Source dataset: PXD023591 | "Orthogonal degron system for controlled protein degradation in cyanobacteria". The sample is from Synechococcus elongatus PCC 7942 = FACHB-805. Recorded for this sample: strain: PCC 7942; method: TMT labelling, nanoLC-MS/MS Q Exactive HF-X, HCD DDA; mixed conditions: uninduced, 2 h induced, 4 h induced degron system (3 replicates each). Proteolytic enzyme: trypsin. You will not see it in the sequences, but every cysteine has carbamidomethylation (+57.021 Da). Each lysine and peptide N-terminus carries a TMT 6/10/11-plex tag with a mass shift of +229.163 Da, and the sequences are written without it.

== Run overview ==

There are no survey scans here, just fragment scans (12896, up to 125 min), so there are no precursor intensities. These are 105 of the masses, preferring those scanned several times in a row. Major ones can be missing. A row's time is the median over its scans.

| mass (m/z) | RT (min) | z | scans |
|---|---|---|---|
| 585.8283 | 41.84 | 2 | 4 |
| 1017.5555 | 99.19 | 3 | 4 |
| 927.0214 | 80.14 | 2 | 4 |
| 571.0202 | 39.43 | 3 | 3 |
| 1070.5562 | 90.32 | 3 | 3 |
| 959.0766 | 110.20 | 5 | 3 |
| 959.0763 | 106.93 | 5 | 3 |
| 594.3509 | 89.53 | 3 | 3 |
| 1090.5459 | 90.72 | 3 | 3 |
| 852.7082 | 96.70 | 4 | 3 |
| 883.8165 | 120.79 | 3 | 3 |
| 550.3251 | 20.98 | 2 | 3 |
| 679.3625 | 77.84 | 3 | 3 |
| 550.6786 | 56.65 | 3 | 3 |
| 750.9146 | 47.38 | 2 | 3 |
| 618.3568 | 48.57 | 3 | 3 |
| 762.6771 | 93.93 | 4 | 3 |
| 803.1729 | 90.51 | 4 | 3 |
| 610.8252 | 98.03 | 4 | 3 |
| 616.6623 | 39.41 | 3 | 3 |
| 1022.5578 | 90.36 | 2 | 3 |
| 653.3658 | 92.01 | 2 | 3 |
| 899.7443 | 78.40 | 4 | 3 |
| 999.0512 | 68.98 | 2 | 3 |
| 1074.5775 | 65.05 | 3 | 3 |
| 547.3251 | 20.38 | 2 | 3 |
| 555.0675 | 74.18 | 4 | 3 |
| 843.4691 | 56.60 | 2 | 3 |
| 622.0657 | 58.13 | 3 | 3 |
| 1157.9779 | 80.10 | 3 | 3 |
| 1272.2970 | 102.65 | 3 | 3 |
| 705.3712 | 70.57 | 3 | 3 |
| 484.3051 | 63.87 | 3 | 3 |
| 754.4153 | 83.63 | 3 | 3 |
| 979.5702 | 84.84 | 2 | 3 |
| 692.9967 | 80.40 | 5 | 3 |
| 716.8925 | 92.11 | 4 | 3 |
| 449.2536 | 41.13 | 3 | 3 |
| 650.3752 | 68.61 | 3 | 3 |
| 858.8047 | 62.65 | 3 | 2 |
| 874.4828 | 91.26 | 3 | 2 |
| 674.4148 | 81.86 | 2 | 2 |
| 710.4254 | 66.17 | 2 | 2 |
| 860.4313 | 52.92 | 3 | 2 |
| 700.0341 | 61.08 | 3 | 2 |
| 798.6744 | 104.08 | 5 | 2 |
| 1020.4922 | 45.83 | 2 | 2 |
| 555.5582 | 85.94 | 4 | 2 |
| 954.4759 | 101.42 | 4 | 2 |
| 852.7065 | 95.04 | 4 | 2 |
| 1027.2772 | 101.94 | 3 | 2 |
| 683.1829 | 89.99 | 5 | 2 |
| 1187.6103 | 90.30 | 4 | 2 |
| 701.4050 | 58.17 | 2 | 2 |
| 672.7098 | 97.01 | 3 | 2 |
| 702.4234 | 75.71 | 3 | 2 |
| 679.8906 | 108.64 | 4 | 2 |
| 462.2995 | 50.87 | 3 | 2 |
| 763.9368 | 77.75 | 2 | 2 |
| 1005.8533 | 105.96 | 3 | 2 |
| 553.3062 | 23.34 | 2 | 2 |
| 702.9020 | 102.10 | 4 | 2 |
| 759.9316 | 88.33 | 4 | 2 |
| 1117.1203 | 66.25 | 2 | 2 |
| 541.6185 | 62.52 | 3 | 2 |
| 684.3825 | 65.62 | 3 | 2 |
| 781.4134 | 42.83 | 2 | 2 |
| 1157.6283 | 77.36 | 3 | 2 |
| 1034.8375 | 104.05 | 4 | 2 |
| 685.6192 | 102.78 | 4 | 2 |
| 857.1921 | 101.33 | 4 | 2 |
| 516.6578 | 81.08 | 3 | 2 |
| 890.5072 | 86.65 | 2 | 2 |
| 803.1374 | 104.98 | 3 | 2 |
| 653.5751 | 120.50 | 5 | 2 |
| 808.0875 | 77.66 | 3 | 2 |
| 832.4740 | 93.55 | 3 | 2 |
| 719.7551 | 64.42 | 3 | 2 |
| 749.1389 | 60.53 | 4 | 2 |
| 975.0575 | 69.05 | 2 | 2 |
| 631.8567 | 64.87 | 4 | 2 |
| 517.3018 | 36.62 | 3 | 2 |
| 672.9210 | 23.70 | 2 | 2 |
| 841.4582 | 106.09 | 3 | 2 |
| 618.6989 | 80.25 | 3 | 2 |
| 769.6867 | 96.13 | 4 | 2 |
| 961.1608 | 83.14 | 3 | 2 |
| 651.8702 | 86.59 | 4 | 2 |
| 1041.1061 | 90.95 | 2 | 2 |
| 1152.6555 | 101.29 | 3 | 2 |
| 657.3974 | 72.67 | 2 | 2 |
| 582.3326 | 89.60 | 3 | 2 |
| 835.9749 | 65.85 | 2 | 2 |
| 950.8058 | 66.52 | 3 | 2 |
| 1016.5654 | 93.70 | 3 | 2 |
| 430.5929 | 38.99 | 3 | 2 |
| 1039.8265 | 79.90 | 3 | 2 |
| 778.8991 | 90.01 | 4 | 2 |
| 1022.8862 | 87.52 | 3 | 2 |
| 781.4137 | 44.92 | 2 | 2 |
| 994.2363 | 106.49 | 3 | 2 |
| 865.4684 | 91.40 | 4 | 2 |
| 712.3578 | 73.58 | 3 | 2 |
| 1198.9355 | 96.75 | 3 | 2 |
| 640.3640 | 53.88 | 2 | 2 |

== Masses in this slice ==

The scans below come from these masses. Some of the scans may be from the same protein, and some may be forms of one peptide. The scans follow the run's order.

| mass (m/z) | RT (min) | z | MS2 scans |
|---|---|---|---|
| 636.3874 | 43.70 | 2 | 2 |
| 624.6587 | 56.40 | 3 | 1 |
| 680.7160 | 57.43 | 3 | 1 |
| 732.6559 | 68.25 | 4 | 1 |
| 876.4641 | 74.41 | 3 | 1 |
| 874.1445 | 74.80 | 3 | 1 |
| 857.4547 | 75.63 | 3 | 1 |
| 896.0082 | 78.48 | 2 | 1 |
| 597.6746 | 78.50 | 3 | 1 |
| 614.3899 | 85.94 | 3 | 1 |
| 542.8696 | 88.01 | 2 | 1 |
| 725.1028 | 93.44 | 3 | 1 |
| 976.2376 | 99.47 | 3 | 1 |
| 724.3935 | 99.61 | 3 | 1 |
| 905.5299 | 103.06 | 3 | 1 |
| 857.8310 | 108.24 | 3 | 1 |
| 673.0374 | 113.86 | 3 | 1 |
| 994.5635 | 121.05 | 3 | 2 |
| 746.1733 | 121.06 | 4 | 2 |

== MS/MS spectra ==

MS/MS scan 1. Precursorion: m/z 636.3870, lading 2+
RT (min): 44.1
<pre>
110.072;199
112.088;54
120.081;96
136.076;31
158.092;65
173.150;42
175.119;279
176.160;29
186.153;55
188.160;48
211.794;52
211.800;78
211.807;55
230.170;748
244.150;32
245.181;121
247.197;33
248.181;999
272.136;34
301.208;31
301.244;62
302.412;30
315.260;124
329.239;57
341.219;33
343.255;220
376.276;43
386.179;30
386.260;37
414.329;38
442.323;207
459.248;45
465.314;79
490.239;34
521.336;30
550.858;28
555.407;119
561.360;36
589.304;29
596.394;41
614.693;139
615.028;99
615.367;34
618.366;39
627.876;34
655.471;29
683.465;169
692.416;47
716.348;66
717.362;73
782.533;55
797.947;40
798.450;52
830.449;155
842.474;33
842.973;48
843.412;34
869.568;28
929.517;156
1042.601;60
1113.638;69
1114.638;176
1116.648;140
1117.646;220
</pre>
ID: LVLQVSNNR
How sure: 99%
Annotation: y1+ (175.12), y4+ (490.24), y5+ (589.30), y6+ (717.36), y7+ (830.45), y8+ (929.52), b1+ (343.26), b2+ (442.32), b3+ (555.41), b4+ (683.47), b5+ (782.53), b6+ (869.57), y1-NH3+ (158.09), y2-NH3+ (272.14), y3-NH3+ (386.18), a1+ (315.26), a2+ (414.33), a4+ (655.47), parent-NH3++ (627.88), internal VLQ (341.22), imm. R-NH3 (112.09), intact tag (230.17)

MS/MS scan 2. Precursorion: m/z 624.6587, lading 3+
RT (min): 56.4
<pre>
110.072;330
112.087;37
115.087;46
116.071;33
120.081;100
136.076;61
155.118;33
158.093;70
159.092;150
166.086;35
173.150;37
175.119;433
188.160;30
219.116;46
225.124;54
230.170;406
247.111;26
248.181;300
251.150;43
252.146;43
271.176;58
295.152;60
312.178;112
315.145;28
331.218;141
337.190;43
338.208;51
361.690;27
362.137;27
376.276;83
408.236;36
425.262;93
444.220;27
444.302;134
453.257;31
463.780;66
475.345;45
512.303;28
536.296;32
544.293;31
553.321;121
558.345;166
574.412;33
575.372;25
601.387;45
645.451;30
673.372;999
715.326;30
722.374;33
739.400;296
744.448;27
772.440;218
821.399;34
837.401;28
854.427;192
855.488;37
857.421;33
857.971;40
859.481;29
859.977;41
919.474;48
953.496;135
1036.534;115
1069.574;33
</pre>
ID: TLNDVM[Oxidation]VDWQLHR
How sure: 99%
Annotation: y1+ (175.12), y2+ (312.18), y3+ (425.26), y4+ (553.32), y5+ (739.40), y6+ (854.43), y7+ (953.50), b1+ (331.22), b2+ (444.30), b3+ (558.35), b4+ (673.37), b5+ (772.44), b6+ (919.47), y1-NH3+ (158.09), y2-NH3+ (295.15), y3-NH3+ (408.24), y4-NH3+ (536.30), y5-NH3+ (722.37), y5-NH3++ (361.69), y6-NH3+ (837.40), y8-CH4SO+ (1036.53), b8-CH4SO+ (1069.57), a5+ (744.45), internal VM[Oxidation]-CO (219.12), internal VM[Oxidation] (247.11), internal LH (251.15), internal WQ (315.15), internal DVM[Oxidation] (362.14), imm. H (110.07), imm. R-NH3 (112.09), imm. W (159.09), intact tag (230.17)

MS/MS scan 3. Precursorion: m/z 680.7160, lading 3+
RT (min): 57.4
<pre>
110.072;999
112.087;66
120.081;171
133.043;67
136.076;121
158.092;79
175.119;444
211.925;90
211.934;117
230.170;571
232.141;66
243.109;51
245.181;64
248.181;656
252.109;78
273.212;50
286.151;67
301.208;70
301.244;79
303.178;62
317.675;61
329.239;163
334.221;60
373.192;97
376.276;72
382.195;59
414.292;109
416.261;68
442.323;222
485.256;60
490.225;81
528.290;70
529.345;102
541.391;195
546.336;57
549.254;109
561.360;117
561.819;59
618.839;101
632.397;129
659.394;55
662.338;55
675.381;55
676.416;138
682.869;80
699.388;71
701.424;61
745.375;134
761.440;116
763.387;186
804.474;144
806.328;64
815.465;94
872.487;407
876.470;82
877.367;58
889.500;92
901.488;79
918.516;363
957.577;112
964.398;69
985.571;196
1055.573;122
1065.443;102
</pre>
ID: VLVCGGGLHNQFLLQR
How sure: 99%
Annotation: y1+ (175.12), y2+ (303.18), y3+ (416.26), y4+ (529.35), y5+ (676.42), y6+ (804.47), y7+ (918.52), y8+ (1055.57), y8++ (528.29), b1+ (329.24), b2+ (442.32), b3+ (541.39), b4+ (701.42), b6+ (815.47), b7+ (872.49), b8+ (985.57), b9++ (561.82), b10++ (618.84), b11++ (682.87), y1-NH3+ (158.09), y2-NH3+ (286.15), y5-NH3+ (659.39), y7-NH3+ (901.49), a1+ (301.24), a8+ (957.58), internal NQ (243.11), internal HN (252.11), internal LVC (373.19), imm. H (110.07), imm. R-NH3 (112.09), imm. F (120.08), imm. C(cam) (133.04), intact tag (230.17)

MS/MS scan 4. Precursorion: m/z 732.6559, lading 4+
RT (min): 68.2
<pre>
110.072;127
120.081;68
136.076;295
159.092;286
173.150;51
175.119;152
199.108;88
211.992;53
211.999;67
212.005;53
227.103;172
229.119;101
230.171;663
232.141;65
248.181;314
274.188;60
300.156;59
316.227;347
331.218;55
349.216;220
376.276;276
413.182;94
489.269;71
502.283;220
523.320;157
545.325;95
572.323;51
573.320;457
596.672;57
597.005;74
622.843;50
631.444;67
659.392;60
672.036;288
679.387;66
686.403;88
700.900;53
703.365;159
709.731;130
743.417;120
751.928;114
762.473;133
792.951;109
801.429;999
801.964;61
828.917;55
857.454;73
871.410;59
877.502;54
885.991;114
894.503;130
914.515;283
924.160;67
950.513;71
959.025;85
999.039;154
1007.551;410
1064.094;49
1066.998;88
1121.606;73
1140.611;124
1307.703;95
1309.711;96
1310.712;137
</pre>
ID: TGNALDLPEWVQLTDREEVRK
How sure: 99%
Annotation: y1+ (376.28), y3+ (631.44), y3++ (316.23), y6++ (523.32), y6+++ (349.22), y10++ (751.93), y12++ (894.50), y12+++ (596.67), y13++ (959.03), y14++ (1007.55), y14+++ (672.04), y15++ (1064.09), y15+++ (709.73), y16++ (1121.61), b1+ (331.22), b3+ (502.28), b4+ (573.32), b5+ (686.40), b6+ (801.43), b7+ (914.52), b9+ (1140.61), y7-NH3++ (572.32), y8-NH3++ (622.84), y9-NH3++ (679.39), y10-NH3++ (743.42), y11-NH3++ (792.95), y12-NH3++ (885.99), y13-NH3++ (950.51), y14-NH3++ (999.04), a4+ (545.33), internal PE-CO (199.11), internal PE (227.10), internal LD (229.12), internal ALD (300.16), internal PEW (413.18), imm. W (159.09), intact tag (230.17), y12+++ iso1 (597.01)

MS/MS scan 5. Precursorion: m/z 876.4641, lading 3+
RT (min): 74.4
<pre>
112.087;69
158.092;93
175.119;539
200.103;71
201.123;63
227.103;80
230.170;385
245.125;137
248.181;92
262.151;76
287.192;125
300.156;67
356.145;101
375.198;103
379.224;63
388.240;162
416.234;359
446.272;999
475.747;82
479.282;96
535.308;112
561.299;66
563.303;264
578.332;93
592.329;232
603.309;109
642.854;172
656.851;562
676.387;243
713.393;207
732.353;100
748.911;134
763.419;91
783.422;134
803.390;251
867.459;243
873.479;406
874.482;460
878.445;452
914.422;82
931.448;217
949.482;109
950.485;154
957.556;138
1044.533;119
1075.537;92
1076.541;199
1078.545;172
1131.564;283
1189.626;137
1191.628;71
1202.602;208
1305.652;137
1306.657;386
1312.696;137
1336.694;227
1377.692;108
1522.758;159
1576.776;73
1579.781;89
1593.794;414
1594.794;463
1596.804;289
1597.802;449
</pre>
ID: RLEELSPEELASLQAEVEAER
How sure: 99%
Annotation: y1+ (175.12), y3+ (375.20), y5+ (603.31), y6+ (732.35), y7+ (803.39), y8+ (931.45), y9+ (1044.53), y10+ (1131.56), y11+ (1202.60), b4++ (379.22), b6+ (957.56), b6++ (479.28), b8++ (592.33), b9+ (1312.70), b9++ (656.85), b10++ (713.39), b11++ (748.91), y1-NH3+ (158.09), y8-NH3+ (914.42), b12-H2O++ (783.42), internal AEV (300.16), internal PEE (356.15), imm. R-NH3 (112.09), intact tag (230.17)
Probable co-eluting peptide: GEFLSDAQLDALSR, charge 2, m/z 875.96; its peaks: y2+ (262.15), b2+ (416.23), y4+ (446.27), y5+ (561.30), b3+ (563.30), b4+ (676.39), b5+ (763.42), y8+ (873.48), b6+ (878.45), b7+ (949.48), y10+ (1075.54), b10+ (1305.65)

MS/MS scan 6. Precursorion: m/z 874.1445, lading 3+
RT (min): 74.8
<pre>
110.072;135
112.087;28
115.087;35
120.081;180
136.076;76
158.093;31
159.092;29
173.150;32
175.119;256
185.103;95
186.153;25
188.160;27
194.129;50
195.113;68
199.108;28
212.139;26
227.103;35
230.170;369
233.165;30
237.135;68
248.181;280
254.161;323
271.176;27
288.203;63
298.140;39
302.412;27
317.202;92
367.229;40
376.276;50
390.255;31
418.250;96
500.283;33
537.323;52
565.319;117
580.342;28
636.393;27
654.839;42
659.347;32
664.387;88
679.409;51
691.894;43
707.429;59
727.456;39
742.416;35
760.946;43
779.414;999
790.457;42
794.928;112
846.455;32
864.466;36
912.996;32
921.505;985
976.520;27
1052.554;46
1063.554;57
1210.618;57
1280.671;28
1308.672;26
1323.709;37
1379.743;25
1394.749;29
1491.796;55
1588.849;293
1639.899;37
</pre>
ID: STFVDPRPPALFSGEQQVFIR
How sure: 99%
Annotation: y1+ (175.12), y2+ (288.20), y6+ (790.46), y8+ (976.52), y9+ (1063.55), y10+ (1210.62), y11+ (1323.71), y12+ (1394.75), y13+ (1491.80), y14+ (1588.85), y14++ (794.93), y16++ (921.51), b1+ (317.20), b2+ (418.25), b3+ (565.32), b4+ (664.39), b5+ (779.41), y1-NH3+ (158.09), y2-NH3+ (271.18), y15-NH3++ (864.47), y16-NH3++ (913.00), a2+ (390.26), a3+ (537.32), a4+ (636.39), internal PP (195.11), internal PR (254.16), imm. R-NH3 (112.09), imm. F (120.08), intact tag (230.17)

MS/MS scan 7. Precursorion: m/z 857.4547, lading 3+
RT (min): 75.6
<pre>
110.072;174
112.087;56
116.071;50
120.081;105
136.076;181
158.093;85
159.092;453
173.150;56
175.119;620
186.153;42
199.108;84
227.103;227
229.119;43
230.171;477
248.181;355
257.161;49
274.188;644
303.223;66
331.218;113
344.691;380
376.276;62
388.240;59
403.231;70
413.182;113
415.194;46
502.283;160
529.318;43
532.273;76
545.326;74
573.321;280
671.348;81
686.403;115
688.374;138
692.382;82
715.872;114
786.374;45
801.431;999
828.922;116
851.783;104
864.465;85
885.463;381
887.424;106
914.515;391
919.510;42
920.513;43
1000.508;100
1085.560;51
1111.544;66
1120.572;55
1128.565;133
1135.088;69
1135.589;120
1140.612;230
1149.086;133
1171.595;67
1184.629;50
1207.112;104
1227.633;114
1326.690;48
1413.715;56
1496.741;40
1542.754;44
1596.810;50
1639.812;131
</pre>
Relative to scan 4, this peptide measures about 357.25 Da lighter. The peaks in common include that scan's b1+, b3+, b4+, b5+, b6+, b7+ and b9+. Moved by the same mass, divided by the ion's charge: that scan's y3+ to 274.19 (y2+ here), y6++ to 344.69 (y5++ here), y12++ to 715.87 (y11++ here), y14++ to 828.92 (y13++ here), y15++ to 885.46 (y14++ here).
ID: TGNALDLPEWVQLTDREEVR
How sure: 99%
Annotation: y1+ (175.12), y2+ (274.19), y3+ (403.23), y4+ (532.27), y5+ (688.37), y5++ (344.69), y11++ (715.87), y13++ (828.92), y14++ (885.46), y19++ (1120.57), b1+ (331.22), b2+ (388.24), b3+ (502.28), b4+ (573.32), b5+ (686.40), b6+ (801.43), b7+ (914.52), b9+ (1140.61), b10+ (1326.69), b18++ (1149.09), y1-NH3+ (158.09), y2-NH3+ (257.16), y5-NH3+ (671.35), y6-NH3+ (786.37), y7-NH3+ (887.42), y8-NH3+ (1000.51), y9-NH3+ (1128.57), y10-NH3+ (1227.63), y11-NH3+ (1413.72), y12-NH3+ (1542.75), y13-NH3+ (1639.81), a1+ (303.22), a4+ (545.33), parent-NH3+++ (851.78), internal PE-CO (199.11), internal PE (227.10), internal LD (229.12), internal PEW (413.18), internal REE (415.19), imm. R-NH3 (112.09), imm. W (159.09), intact tag (230.17)

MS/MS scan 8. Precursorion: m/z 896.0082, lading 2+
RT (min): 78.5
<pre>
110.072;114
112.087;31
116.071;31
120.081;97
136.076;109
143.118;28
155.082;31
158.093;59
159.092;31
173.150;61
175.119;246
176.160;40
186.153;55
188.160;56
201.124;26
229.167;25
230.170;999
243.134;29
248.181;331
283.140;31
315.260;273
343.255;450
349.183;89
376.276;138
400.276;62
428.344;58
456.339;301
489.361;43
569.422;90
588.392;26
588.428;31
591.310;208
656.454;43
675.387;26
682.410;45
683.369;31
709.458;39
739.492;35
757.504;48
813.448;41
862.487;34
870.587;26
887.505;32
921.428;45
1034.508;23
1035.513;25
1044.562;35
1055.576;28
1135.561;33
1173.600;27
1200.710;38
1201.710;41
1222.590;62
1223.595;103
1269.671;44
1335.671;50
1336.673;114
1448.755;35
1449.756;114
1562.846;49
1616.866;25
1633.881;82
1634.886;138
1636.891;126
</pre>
ID: LLLSTLGSADLESSR
How sure: 99%
Annotation: y1+ (175.12), y3+ (349.18), y5+ (591.31), y9+ (921.43), y10+ (1034.51), y11+ (1135.56), y12+ (1222.59), y13+ (1335.67), y14+ (1448.76), b1+ (343.26), b2+ (456.34), b3+ (569.42), b4+ (656.45), b5+ (757.50), b6+ (870.59), b10+ (1200.71), y1-NH3+ (158.09), b5-H2O+ (739.49), a1+ (315.26), a2+ (428.34), imm. R-NH3 (112.09), intact tag (230.17), y10+ iso1 (1035.51), b10+ iso1 (1201.71)

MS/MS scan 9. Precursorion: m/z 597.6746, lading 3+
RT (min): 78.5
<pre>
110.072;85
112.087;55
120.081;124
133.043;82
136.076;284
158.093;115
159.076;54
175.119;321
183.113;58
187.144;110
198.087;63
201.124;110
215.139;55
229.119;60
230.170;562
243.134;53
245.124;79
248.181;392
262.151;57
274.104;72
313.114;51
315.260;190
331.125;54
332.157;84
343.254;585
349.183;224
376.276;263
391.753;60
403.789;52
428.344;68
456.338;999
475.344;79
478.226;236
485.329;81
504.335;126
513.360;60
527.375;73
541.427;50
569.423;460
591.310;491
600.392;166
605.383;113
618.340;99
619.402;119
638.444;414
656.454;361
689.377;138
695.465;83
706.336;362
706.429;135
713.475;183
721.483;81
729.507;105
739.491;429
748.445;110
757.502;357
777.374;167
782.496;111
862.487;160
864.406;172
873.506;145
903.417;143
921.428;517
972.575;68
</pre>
The same neutral mass as scan 8, in a different charge state and at about the same time. The peaks in common include that scan's b2+, b3+, b4+, b5+, y1+, y3+, y5+ and y9+.
ID: LLLSTLGSADLESSR
How sure: 99%
Annotation: y1+ (175.12), y2+ (262.15), y3+ (349.18), y4+ (478.23), y5+ (591.31), y6+ (706.34), y7+ (777.37), y8+ (864.41), y9+ (921.43), b1+ (343.25), b2+ (456.34), b3+ (569.42), b4+ (656.45), b5+ (757.50), y1-NH3+ (158.09), y2-NH3+ (245.12), y3-NH3+ (332.16), y9-H2O+ (903.42), b4-H2O+ (638.44), b5-H2O+ (739.49), a1+ (315.26), a2+ (428.34), a3+ (541.43), a5+ (729.51), internal SA (159.08), internal LS-H2O (183.11), internal TL-CO (187.14), internal LS (201.12), internal TL (215.14), internal DL (229.12), internal LE (243.13), internal SAD (274.10), internal GSAD (331.13), imm. R-NH3 (112.09), intact tag (230.17)

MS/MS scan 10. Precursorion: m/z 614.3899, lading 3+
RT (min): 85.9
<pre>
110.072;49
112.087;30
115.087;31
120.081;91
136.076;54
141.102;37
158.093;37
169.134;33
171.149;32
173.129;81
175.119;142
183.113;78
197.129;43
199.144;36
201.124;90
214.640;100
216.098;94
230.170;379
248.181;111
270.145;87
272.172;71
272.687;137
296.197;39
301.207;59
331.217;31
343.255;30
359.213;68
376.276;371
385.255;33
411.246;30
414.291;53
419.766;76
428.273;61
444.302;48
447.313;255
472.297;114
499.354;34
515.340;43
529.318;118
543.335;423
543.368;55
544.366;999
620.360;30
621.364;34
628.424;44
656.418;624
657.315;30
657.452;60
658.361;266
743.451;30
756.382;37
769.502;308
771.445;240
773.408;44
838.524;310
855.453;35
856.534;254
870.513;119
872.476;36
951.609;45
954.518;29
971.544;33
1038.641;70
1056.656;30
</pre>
ID: ELALLSLSQLPAK
How sure: 99%
Annotation: y1+ (376.28), y2+ (447.31), y3+ (544.37), y3++ (272.69), y4+ (657.45), b1+ (359.21), b2+ (472.30), b3+ (543.34), b4+ (656.42), b5+ (769.50), b6+ (856.53), b8+ (1056.66), b6-H2O+ (838.52), b7-H2O+ (951.61), b8-H2O+ (1038.64), a1+ (331.22), a2+ (444.30), a3+ (515.34), a4+ (628.42), internal LS-CO (173.13), internal LS-H2O (183.11), internal LS (201.12), internal SQ (216.10), intact tag (230.17)
Probable co-eluting peptide: AIDELVVVVMDRPR, charge 3, m/z 614.36; its peaks: y1+ (175.12), y2+ (272.17), b2+ (414.29), y3+ (428.27), b3+ (529.32), b4+ (658.36), b5+ (771.45), y6+ (773.41), b6+ (870.51), y7+ (872.48), y8+ (971.54)

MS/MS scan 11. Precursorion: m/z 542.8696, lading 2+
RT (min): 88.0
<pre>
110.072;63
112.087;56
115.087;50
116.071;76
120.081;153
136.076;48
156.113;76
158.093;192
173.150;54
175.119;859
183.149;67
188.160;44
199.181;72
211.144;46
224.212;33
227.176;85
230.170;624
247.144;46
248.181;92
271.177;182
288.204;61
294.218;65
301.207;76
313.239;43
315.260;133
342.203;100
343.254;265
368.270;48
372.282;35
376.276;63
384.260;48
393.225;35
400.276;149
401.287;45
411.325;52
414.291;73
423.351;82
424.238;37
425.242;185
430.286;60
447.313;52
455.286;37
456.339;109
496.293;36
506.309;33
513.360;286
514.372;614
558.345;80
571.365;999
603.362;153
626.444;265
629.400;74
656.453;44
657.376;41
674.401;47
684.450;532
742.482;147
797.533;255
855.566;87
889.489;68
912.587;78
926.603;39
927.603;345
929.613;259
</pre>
ID: LLDILLR
How sure: 99%
Annotation: y1+ (175.12), y2+ (288.20), y3+ (401.29), y4+ (514.37), y5+ (629.40), y6+ (742.48), b1+ (343.25), b2+ (456.34), b3+ (571.37), b4+ (684.45), b5+ (797.53), y1-NH3+ (158.09), y2-NH3+ (271.18), y3-NH3+ (384.26), a1+ (315.26), a4+ (656.45), internal IL-CO (199.18), internal IL (227.18), internal LDI (342.20), internal LDIL (455.29), imm. R-NH3 (112.09), intact tag (230.17)
Probable co-eluting peptide: AVLLIGSAAPLFAR, charge 3, m/z 543.34; its peaks: y3+ (393.23), b2+ (400.28), y4+ (506.31), b3+ (513.36), y5+ (603.36), b4+ (626.44), y6+ (674.40), y9+ (889.49)

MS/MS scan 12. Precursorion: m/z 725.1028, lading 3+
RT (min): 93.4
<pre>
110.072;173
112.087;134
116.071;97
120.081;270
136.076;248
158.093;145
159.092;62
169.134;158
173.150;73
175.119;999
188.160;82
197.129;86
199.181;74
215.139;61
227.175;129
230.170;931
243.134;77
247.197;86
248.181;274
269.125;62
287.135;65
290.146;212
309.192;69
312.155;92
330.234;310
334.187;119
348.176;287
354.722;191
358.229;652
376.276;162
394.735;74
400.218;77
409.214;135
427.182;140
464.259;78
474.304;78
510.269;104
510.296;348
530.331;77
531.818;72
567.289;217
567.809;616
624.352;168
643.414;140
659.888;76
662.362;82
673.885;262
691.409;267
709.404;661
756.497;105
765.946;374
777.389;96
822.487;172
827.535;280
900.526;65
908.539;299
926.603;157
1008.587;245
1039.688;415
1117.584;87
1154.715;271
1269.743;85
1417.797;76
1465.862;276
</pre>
ID: QPPRPVDDLVAILLLER
How sure: 99%
Annotation: y1+ (175.12), y4+ (530.33), y5+ (643.41), y6+ (756.50), y7+ (827.54), y8+ (926.60), y9+ (1039.69), y10+ (1154.72), y11+ (1269.74), y13+ (1465.86), y16++ (908.54), b1+ (358.23), b4++ (354.72), b7++ (510.30), b8++ (567.81), b9++ (624.35), b10++ (673.89), b11+ (1417.80), b11++ (709.40), b12++ (765.95), b13++ (822.49), y1-NH3+ (158.09), y2-NH3+ (287.14), y3-NH3+ (400.22), b4-NH3+ (691.41), b5-NH3++ (394.74), b8-NH3+ (1117.58), a1+ (330.23), internal PV-CO (169.13), internal PV (197.13), internal IL-CO (199.18), internal LE-CO (215.14), internal IL (227.18), internal LE (243.13), internal PVD (312.16), internal PVDD (427.18), internal PPRPVD (662.36), imm. R-NH3 (112.09), intact tag (230.17)

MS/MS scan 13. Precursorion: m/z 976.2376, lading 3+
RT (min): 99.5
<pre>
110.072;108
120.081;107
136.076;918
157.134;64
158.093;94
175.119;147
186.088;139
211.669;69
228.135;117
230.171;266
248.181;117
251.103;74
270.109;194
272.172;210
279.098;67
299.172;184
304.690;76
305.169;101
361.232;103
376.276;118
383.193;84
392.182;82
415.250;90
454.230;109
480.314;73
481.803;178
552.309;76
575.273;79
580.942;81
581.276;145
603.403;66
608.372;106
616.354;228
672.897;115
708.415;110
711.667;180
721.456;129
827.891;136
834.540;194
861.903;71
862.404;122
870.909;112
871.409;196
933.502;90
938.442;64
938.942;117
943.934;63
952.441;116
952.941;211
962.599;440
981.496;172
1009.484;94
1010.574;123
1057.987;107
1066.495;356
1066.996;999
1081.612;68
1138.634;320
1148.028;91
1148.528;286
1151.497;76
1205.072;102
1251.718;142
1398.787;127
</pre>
ID: LHQLLQPGDLALFLGAGNLNQVIPR
How sure: 99%
Annotation: y1+ (175.12), y2+ (272.17), y9+ (1010.57), y10+ (1081.61), y11+ (1138.63), y12+ (1251.72), y13+ (1398.79), b2+ (480.31), b3+ (608.37), b3++ (304.69), b4+ (721.46), b4++ (361.23), b5+ (834.54), b6+ (962.60), b6++ (481.80), b9++ (616.35), b10++ (672.90), b11++ (708.42), y1-NH3+ (158.09), internal GAG (186.09), internal PGD (270.11), internal LGAG (299.17), internal PGDL (383.19), internal PGDLA (454.23), imm. H (110.07), imm. F (120.08), intact tag (230.17)

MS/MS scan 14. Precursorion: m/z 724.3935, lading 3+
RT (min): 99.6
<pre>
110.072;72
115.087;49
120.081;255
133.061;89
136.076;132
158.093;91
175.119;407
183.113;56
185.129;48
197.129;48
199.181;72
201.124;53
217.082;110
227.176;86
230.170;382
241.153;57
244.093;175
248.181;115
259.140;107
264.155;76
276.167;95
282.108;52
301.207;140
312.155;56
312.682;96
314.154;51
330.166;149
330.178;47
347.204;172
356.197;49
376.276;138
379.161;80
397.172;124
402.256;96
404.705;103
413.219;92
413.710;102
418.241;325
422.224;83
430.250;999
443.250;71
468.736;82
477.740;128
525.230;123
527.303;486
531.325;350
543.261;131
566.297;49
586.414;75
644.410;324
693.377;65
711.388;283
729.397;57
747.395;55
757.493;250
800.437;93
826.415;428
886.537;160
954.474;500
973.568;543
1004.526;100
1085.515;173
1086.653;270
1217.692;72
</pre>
ID: AEPPSDQMLSELLLAATR
How sure: 99%
Annotation: y1+ (175.12), y2+ (276.17), y3+ (347.20), y4+ (418.24), y5+ (531.33), y6+ (644.41), y7+ (757.49), y8+ (886.54), y9+ (973.57), y10+ (1086.65), y11+ (1217.69), b1+ (301.21), b2+ (430.25), b3+ (527.30), b5+ (711.39), b6+ (826.42), b7+ (954.47), b8+ (1085.52), y1-NH3+ (158.09), y2-NH3+ (259.14), y3-NH3+ (330.18), b5-H2O+ (693.38), a2+ (402.26), internal LS-H2O (183.11), internal LA (185.13), internal LL-CO (199.18), internal LS (201.12), internal SE (217.08), internal LL (227.18), internal DQ (244.09), internal LSE-H2O (312.16), internal LSE (330.17), internal PPSD (397.17), internal LSEL (443.25), internal PPSDQ (525.23), intact tag (230.17)

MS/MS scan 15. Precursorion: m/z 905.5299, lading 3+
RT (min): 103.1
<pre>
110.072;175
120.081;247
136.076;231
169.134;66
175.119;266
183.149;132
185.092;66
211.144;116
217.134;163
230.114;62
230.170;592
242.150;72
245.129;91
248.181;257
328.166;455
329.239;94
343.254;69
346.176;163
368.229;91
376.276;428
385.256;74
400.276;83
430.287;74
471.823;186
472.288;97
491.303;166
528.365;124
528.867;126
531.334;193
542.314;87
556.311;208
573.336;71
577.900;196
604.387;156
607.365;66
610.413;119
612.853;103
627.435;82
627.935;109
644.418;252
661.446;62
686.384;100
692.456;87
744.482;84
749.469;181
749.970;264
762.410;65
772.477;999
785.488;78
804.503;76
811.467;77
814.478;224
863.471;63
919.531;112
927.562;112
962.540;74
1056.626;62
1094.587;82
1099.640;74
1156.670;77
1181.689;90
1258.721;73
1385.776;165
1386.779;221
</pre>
ID: SITLQPFTLVGATTQIGALTSPLR
How sure: 98%
Annotation: y1+ (175.12), y3+ (385.26), y4+ (472.29), y5+ (573.34), y8+ (814.48), y9+ (927.56), y11+ (1156.67), y14+ (1385.78), b2+ (430.29), b3+ (531.33), b4+ (644.42), b5+ (772.48), y3-NH3+ (368.23), y5-NH3+ (556.31), b8-H2O+ (1099.64), a5+ (744.48), internal GAT (230.11), internal IGA (242.15), internal PFT-H2O (328.17), internal PFT (346.18), imm. F (120.08), intact tag (230.17), y14+ iso1 (1386.78)

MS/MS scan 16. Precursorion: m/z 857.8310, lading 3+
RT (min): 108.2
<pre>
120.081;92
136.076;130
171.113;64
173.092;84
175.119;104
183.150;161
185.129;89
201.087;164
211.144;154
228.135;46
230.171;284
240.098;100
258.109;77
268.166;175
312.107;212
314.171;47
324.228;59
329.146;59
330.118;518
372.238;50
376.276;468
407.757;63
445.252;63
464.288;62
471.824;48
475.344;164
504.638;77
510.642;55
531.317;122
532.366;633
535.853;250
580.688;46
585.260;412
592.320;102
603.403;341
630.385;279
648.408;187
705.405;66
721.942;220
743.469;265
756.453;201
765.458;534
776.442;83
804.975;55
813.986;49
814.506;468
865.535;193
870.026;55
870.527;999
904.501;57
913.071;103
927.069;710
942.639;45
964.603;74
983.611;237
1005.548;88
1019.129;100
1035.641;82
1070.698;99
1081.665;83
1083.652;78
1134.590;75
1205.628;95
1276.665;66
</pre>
ID: GLMVIAPLGLTAAETQALFAQAR
How sure: 90%
Annotation: y1+ (175.12), y4+ (445.25), y5+ (592.32), y6+ (705.41), y7+ (776.44), y8+ (904.50), y9+ (1005.55), y10+ (1134.59), y11+ (1205.63), y12+ (1276.67), b3+ (531.32), b4+ (630.39), b5+ (743.47), b6+ (814.51), b9+ (1081.67), imm. F (120.08), intact tag (230.17)

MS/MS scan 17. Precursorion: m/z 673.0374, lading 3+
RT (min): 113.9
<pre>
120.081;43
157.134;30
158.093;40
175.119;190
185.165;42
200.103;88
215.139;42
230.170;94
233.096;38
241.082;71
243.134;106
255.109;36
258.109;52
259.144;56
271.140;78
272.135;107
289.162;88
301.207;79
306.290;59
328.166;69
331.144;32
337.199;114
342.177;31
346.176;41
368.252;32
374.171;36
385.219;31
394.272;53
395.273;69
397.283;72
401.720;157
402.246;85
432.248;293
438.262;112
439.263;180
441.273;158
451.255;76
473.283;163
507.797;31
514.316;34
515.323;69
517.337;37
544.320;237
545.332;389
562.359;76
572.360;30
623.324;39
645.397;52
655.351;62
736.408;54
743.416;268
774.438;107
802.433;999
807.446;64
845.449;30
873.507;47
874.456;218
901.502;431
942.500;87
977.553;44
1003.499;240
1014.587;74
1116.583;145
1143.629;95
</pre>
ID: AMLQEVIEMAQAAINR
How sure: 90%
Annotation: y1+ (175.12), y2+ (289.16), y3+ (402.25), y4+ (473.28), y5+ (544.32), y7+ (743.42), y8+ (874.46), y9+ (1003.50), y10+ (1116.58), b1+ (301.21), b2+ (432.25), b3+ (545.33), b5+ (802.43), b6+ (901.50), b7+ (1014.59), b8+ (1143.63), y1-NH3+ (158.09), y2-NH3+ (272.14), y3-NH3+ (385.22), y6-NH3+ (655.35), a3+ (517.34), a5+ (774.44), a6+ (873.51), internal AQ (200.10), internal IE-CO (215.14), internal IE (243.13), internal QE (258.11), internal AQA (271.14), internal MAQ (331.14), internal AQAA (342.18), intact tag (230.17)

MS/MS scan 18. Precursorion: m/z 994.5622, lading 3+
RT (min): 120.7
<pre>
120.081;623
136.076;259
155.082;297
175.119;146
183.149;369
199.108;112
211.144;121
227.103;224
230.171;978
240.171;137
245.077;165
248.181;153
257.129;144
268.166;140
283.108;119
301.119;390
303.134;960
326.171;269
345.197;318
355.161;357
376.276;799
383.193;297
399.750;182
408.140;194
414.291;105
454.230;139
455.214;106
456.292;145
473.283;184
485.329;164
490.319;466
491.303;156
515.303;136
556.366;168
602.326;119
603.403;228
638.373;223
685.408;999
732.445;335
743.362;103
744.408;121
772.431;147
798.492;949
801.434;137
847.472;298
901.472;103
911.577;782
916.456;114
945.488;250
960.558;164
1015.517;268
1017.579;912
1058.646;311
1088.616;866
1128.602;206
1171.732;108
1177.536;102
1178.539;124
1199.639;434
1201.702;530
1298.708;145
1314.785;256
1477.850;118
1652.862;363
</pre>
ID: LAAAEILFLGTPEQVAINEAVELANR
How sure: 99%
Annotation: y1+ (175.12), y4+ (473.28), y5+ (602.33), y7+ (772.43), y8+ (901.47), y9+ (1015.52), y10+ (1128.60), y11+ (1199.64), y12+ (1298.71), y15+ (1652.86), b2+ (414.29), b3+ (485.33), b4+ (556.37), b5+ (685.41), b6+ (798.49), b7+ (911.58), b8+ (1058.65), b9+ (1171.73), internal PEQ (355.16), internal PEQV (454.23), imm. F (120.08), intact tag (230.17)

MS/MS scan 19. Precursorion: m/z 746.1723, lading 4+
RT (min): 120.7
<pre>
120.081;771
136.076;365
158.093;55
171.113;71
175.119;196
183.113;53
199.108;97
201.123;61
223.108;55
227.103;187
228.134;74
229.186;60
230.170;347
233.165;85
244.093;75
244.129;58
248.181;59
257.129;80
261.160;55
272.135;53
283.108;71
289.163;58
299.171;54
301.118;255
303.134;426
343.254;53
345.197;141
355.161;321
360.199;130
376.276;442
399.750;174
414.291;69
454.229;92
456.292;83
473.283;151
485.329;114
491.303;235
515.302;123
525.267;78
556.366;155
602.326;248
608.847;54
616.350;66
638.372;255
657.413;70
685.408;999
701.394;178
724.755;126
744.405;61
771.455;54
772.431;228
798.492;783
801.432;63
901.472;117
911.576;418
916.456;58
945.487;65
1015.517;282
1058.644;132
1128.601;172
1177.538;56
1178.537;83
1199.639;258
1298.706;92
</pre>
Same neutral mass as scan 18, in a different charge state and at about the same time. The peaks in common include scan 18's y4+, y5+, y7+, y8+, y9+, y10+, y11+ and y12+.
ID: LAAAEILFLGTPEQVAINEAVELANR
How sure: 99%
Annotation: y1+ (175.12), y2+ (289.16), y3+ (360.20), y4+ (473.28), y5+ (602.33), y6+ (701.39), y7+ (772.43), y8+ (901.47), y9+ (1015.52), y10+ (1128.60), y11+ (1199.64), y12+ (1298.71), b1+ (343.25), b2+ (414.29), b3+ (485.33), b4+ (556.37), b5+ (685.41), b6+ (798.49), b7+ (911.58), b8+ (1058.64), y1-NH3+ (158.09), y2-NH3+ (272.14), a5+ (657.41), internal LG (171.11), internal TP (199.11), internal PE (227.10), internal QV (228.13), internal LF-CO (233.17), internal NE (244.09), internal LF (261.16), internal QVA (299.17), internal PEQ (355.16), internal PEQV (454.23), internal PEQVA (525.27), imm. F (120.08), intact tag (230.17)

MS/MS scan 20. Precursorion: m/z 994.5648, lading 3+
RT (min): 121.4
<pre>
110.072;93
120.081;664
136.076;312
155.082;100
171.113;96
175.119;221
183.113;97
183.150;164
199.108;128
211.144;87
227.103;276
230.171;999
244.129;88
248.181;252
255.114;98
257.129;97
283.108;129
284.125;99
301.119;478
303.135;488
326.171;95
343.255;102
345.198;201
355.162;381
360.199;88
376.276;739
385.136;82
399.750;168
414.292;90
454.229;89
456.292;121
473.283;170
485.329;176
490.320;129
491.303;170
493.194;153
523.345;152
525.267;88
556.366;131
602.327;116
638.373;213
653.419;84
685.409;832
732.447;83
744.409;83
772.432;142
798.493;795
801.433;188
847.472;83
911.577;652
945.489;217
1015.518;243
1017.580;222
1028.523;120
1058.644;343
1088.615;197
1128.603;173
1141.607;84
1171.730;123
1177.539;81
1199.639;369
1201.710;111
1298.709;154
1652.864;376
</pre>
The same precursor as scan 18. Shared peaks include scan 18's y4+, y5+, y7+, y9+, y10+, y11+, y12+ and y15+.
ID: LAAAEILFLGTPEQVAINEAVELANR
How sure: 90%
Annotation: y1+ (175.12), y3+ (360.20), y4+ (473.28), y5+ (602.33), y7+ (772.43), y9+ (1015.52), y10+ (1128.60), y11+ (1199.64), y12+ (1298.71), y15+ (1652.86), b1+ (343.26), b2+ (414.29), b3+ (485.33), b4+ (556.37), b5+ (685.41), b6+ (798.49), b7+ (911.58), b8+ (1058.64), b9+ (1171.73), internal LG (171.11), internal TP (199.11), internal PE (227.10), internal PEQ (355.16), internal PEQV (454.23), internal PEQVA (525.27), imm. F (120.08), intact tag (230.17)

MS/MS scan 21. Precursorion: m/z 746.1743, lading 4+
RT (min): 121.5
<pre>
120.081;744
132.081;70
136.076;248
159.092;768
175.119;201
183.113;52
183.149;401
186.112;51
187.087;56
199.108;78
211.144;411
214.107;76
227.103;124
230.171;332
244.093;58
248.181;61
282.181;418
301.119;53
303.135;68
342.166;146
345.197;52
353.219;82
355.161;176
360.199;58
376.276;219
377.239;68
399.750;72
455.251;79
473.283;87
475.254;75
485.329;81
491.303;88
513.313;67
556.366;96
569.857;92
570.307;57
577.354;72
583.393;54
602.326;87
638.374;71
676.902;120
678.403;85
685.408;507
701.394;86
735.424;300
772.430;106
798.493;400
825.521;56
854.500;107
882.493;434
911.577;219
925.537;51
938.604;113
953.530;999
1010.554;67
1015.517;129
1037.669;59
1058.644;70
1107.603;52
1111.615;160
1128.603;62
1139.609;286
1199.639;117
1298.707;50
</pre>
Same neutral mass as scan 18, at another charge. Recurring here: that scan's y1+, y4+, y5+, y7+, y9+, y10+, y11+ and y12+.
ID: LAAAEILFLGTPEQVAINEAVELANR
How sure: 99%
Annotation: y1+ (175.12), y3+ (360.20), y4+ (473.28), y5+ (602.33), y6+ (701.39), y7+ (772.43), y9+ (1015.52), y10+ (1128.60), y11+ (1199.64), y12+ (1298.71), b3+ (485.33), b4+ (556.37), b5+ (685.41), b6+ (798.49), b7+ (911.58), b8+ (1058.64), internal PEQ (355.16), imm. F (120.08), intact tag (230.17)

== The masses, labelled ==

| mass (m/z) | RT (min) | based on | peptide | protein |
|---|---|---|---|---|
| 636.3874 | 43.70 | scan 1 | LVLQVSNNR | nusB |
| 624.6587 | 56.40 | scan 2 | TLNDVM[Oxidation]VDWQLHR | nusB |
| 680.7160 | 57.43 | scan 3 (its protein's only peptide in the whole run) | VLVCGGGLHNQFLLQR | anmK (rests on one peptide) |
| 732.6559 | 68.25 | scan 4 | TGNALDLPEWVQLTDREEVRK | nusB |
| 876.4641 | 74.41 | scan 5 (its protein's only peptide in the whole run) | RLEELSPEELASLQAEVEAER | DUF3007 family protein (Q31R75) (rests on one peptide) |
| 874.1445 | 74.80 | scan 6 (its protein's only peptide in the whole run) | STFVDPRPPALFSGEQQVFIR | rhdA (rests on one peptide) |
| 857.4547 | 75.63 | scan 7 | TGNALDLPEWVQLTDREEVR | nusB |
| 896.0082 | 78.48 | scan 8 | LLLSTLGSADLESSR | nusB |
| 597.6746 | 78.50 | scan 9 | LLLSTLGSADLESSR | nusB |
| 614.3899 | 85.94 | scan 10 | ELALLSLSQLPAK | nusB |
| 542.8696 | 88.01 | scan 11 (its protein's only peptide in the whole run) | LLDILLR | Alr0113 (Ycf52)-like (Q31KY8) (rests on one peptide) |
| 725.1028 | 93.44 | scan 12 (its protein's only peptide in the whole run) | QPPRPVDDLVAILLLER | Resolvase, RNase H-like fold (Q31S08) (rests on one peptide) |
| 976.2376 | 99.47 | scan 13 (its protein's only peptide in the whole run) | LHQLLQPGDLALFLGAGNLNQVIPR | murC (rests on one peptide) |
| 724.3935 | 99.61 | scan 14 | AEPPSDQMLSELLLAATR | nusB |
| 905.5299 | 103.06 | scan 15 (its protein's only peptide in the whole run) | SITLQPFTLVGATTQIGALTSPLR | ruvB (rests on one peptide) |
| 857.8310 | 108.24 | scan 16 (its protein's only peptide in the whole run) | GLMVIAPLGLTAAETQALFAQAR | Pyridoxal phosphate homeostasis protein (Q31LH9) (rests on one peptide) |
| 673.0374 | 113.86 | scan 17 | AMLQEVIEMAQAAINR | nusB |
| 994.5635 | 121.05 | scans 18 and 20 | LAAAEILFLGTPEQVAINEAVELANR | nusB |
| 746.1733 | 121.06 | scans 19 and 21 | LAAAEILFLGTPEQVAINEAVELANR | nusB |

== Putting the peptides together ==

- Scans 1, 2, 4, 7, 8, 9, 10, 14, 17, 18, 19, 20 and 21: 9 peptides of Transcription antitermination protein NusB (nusB, Q8GIR7). These scans cover residues 9-39, 63-114, 119-127, 133-145 and 156-181 of its 213 residues.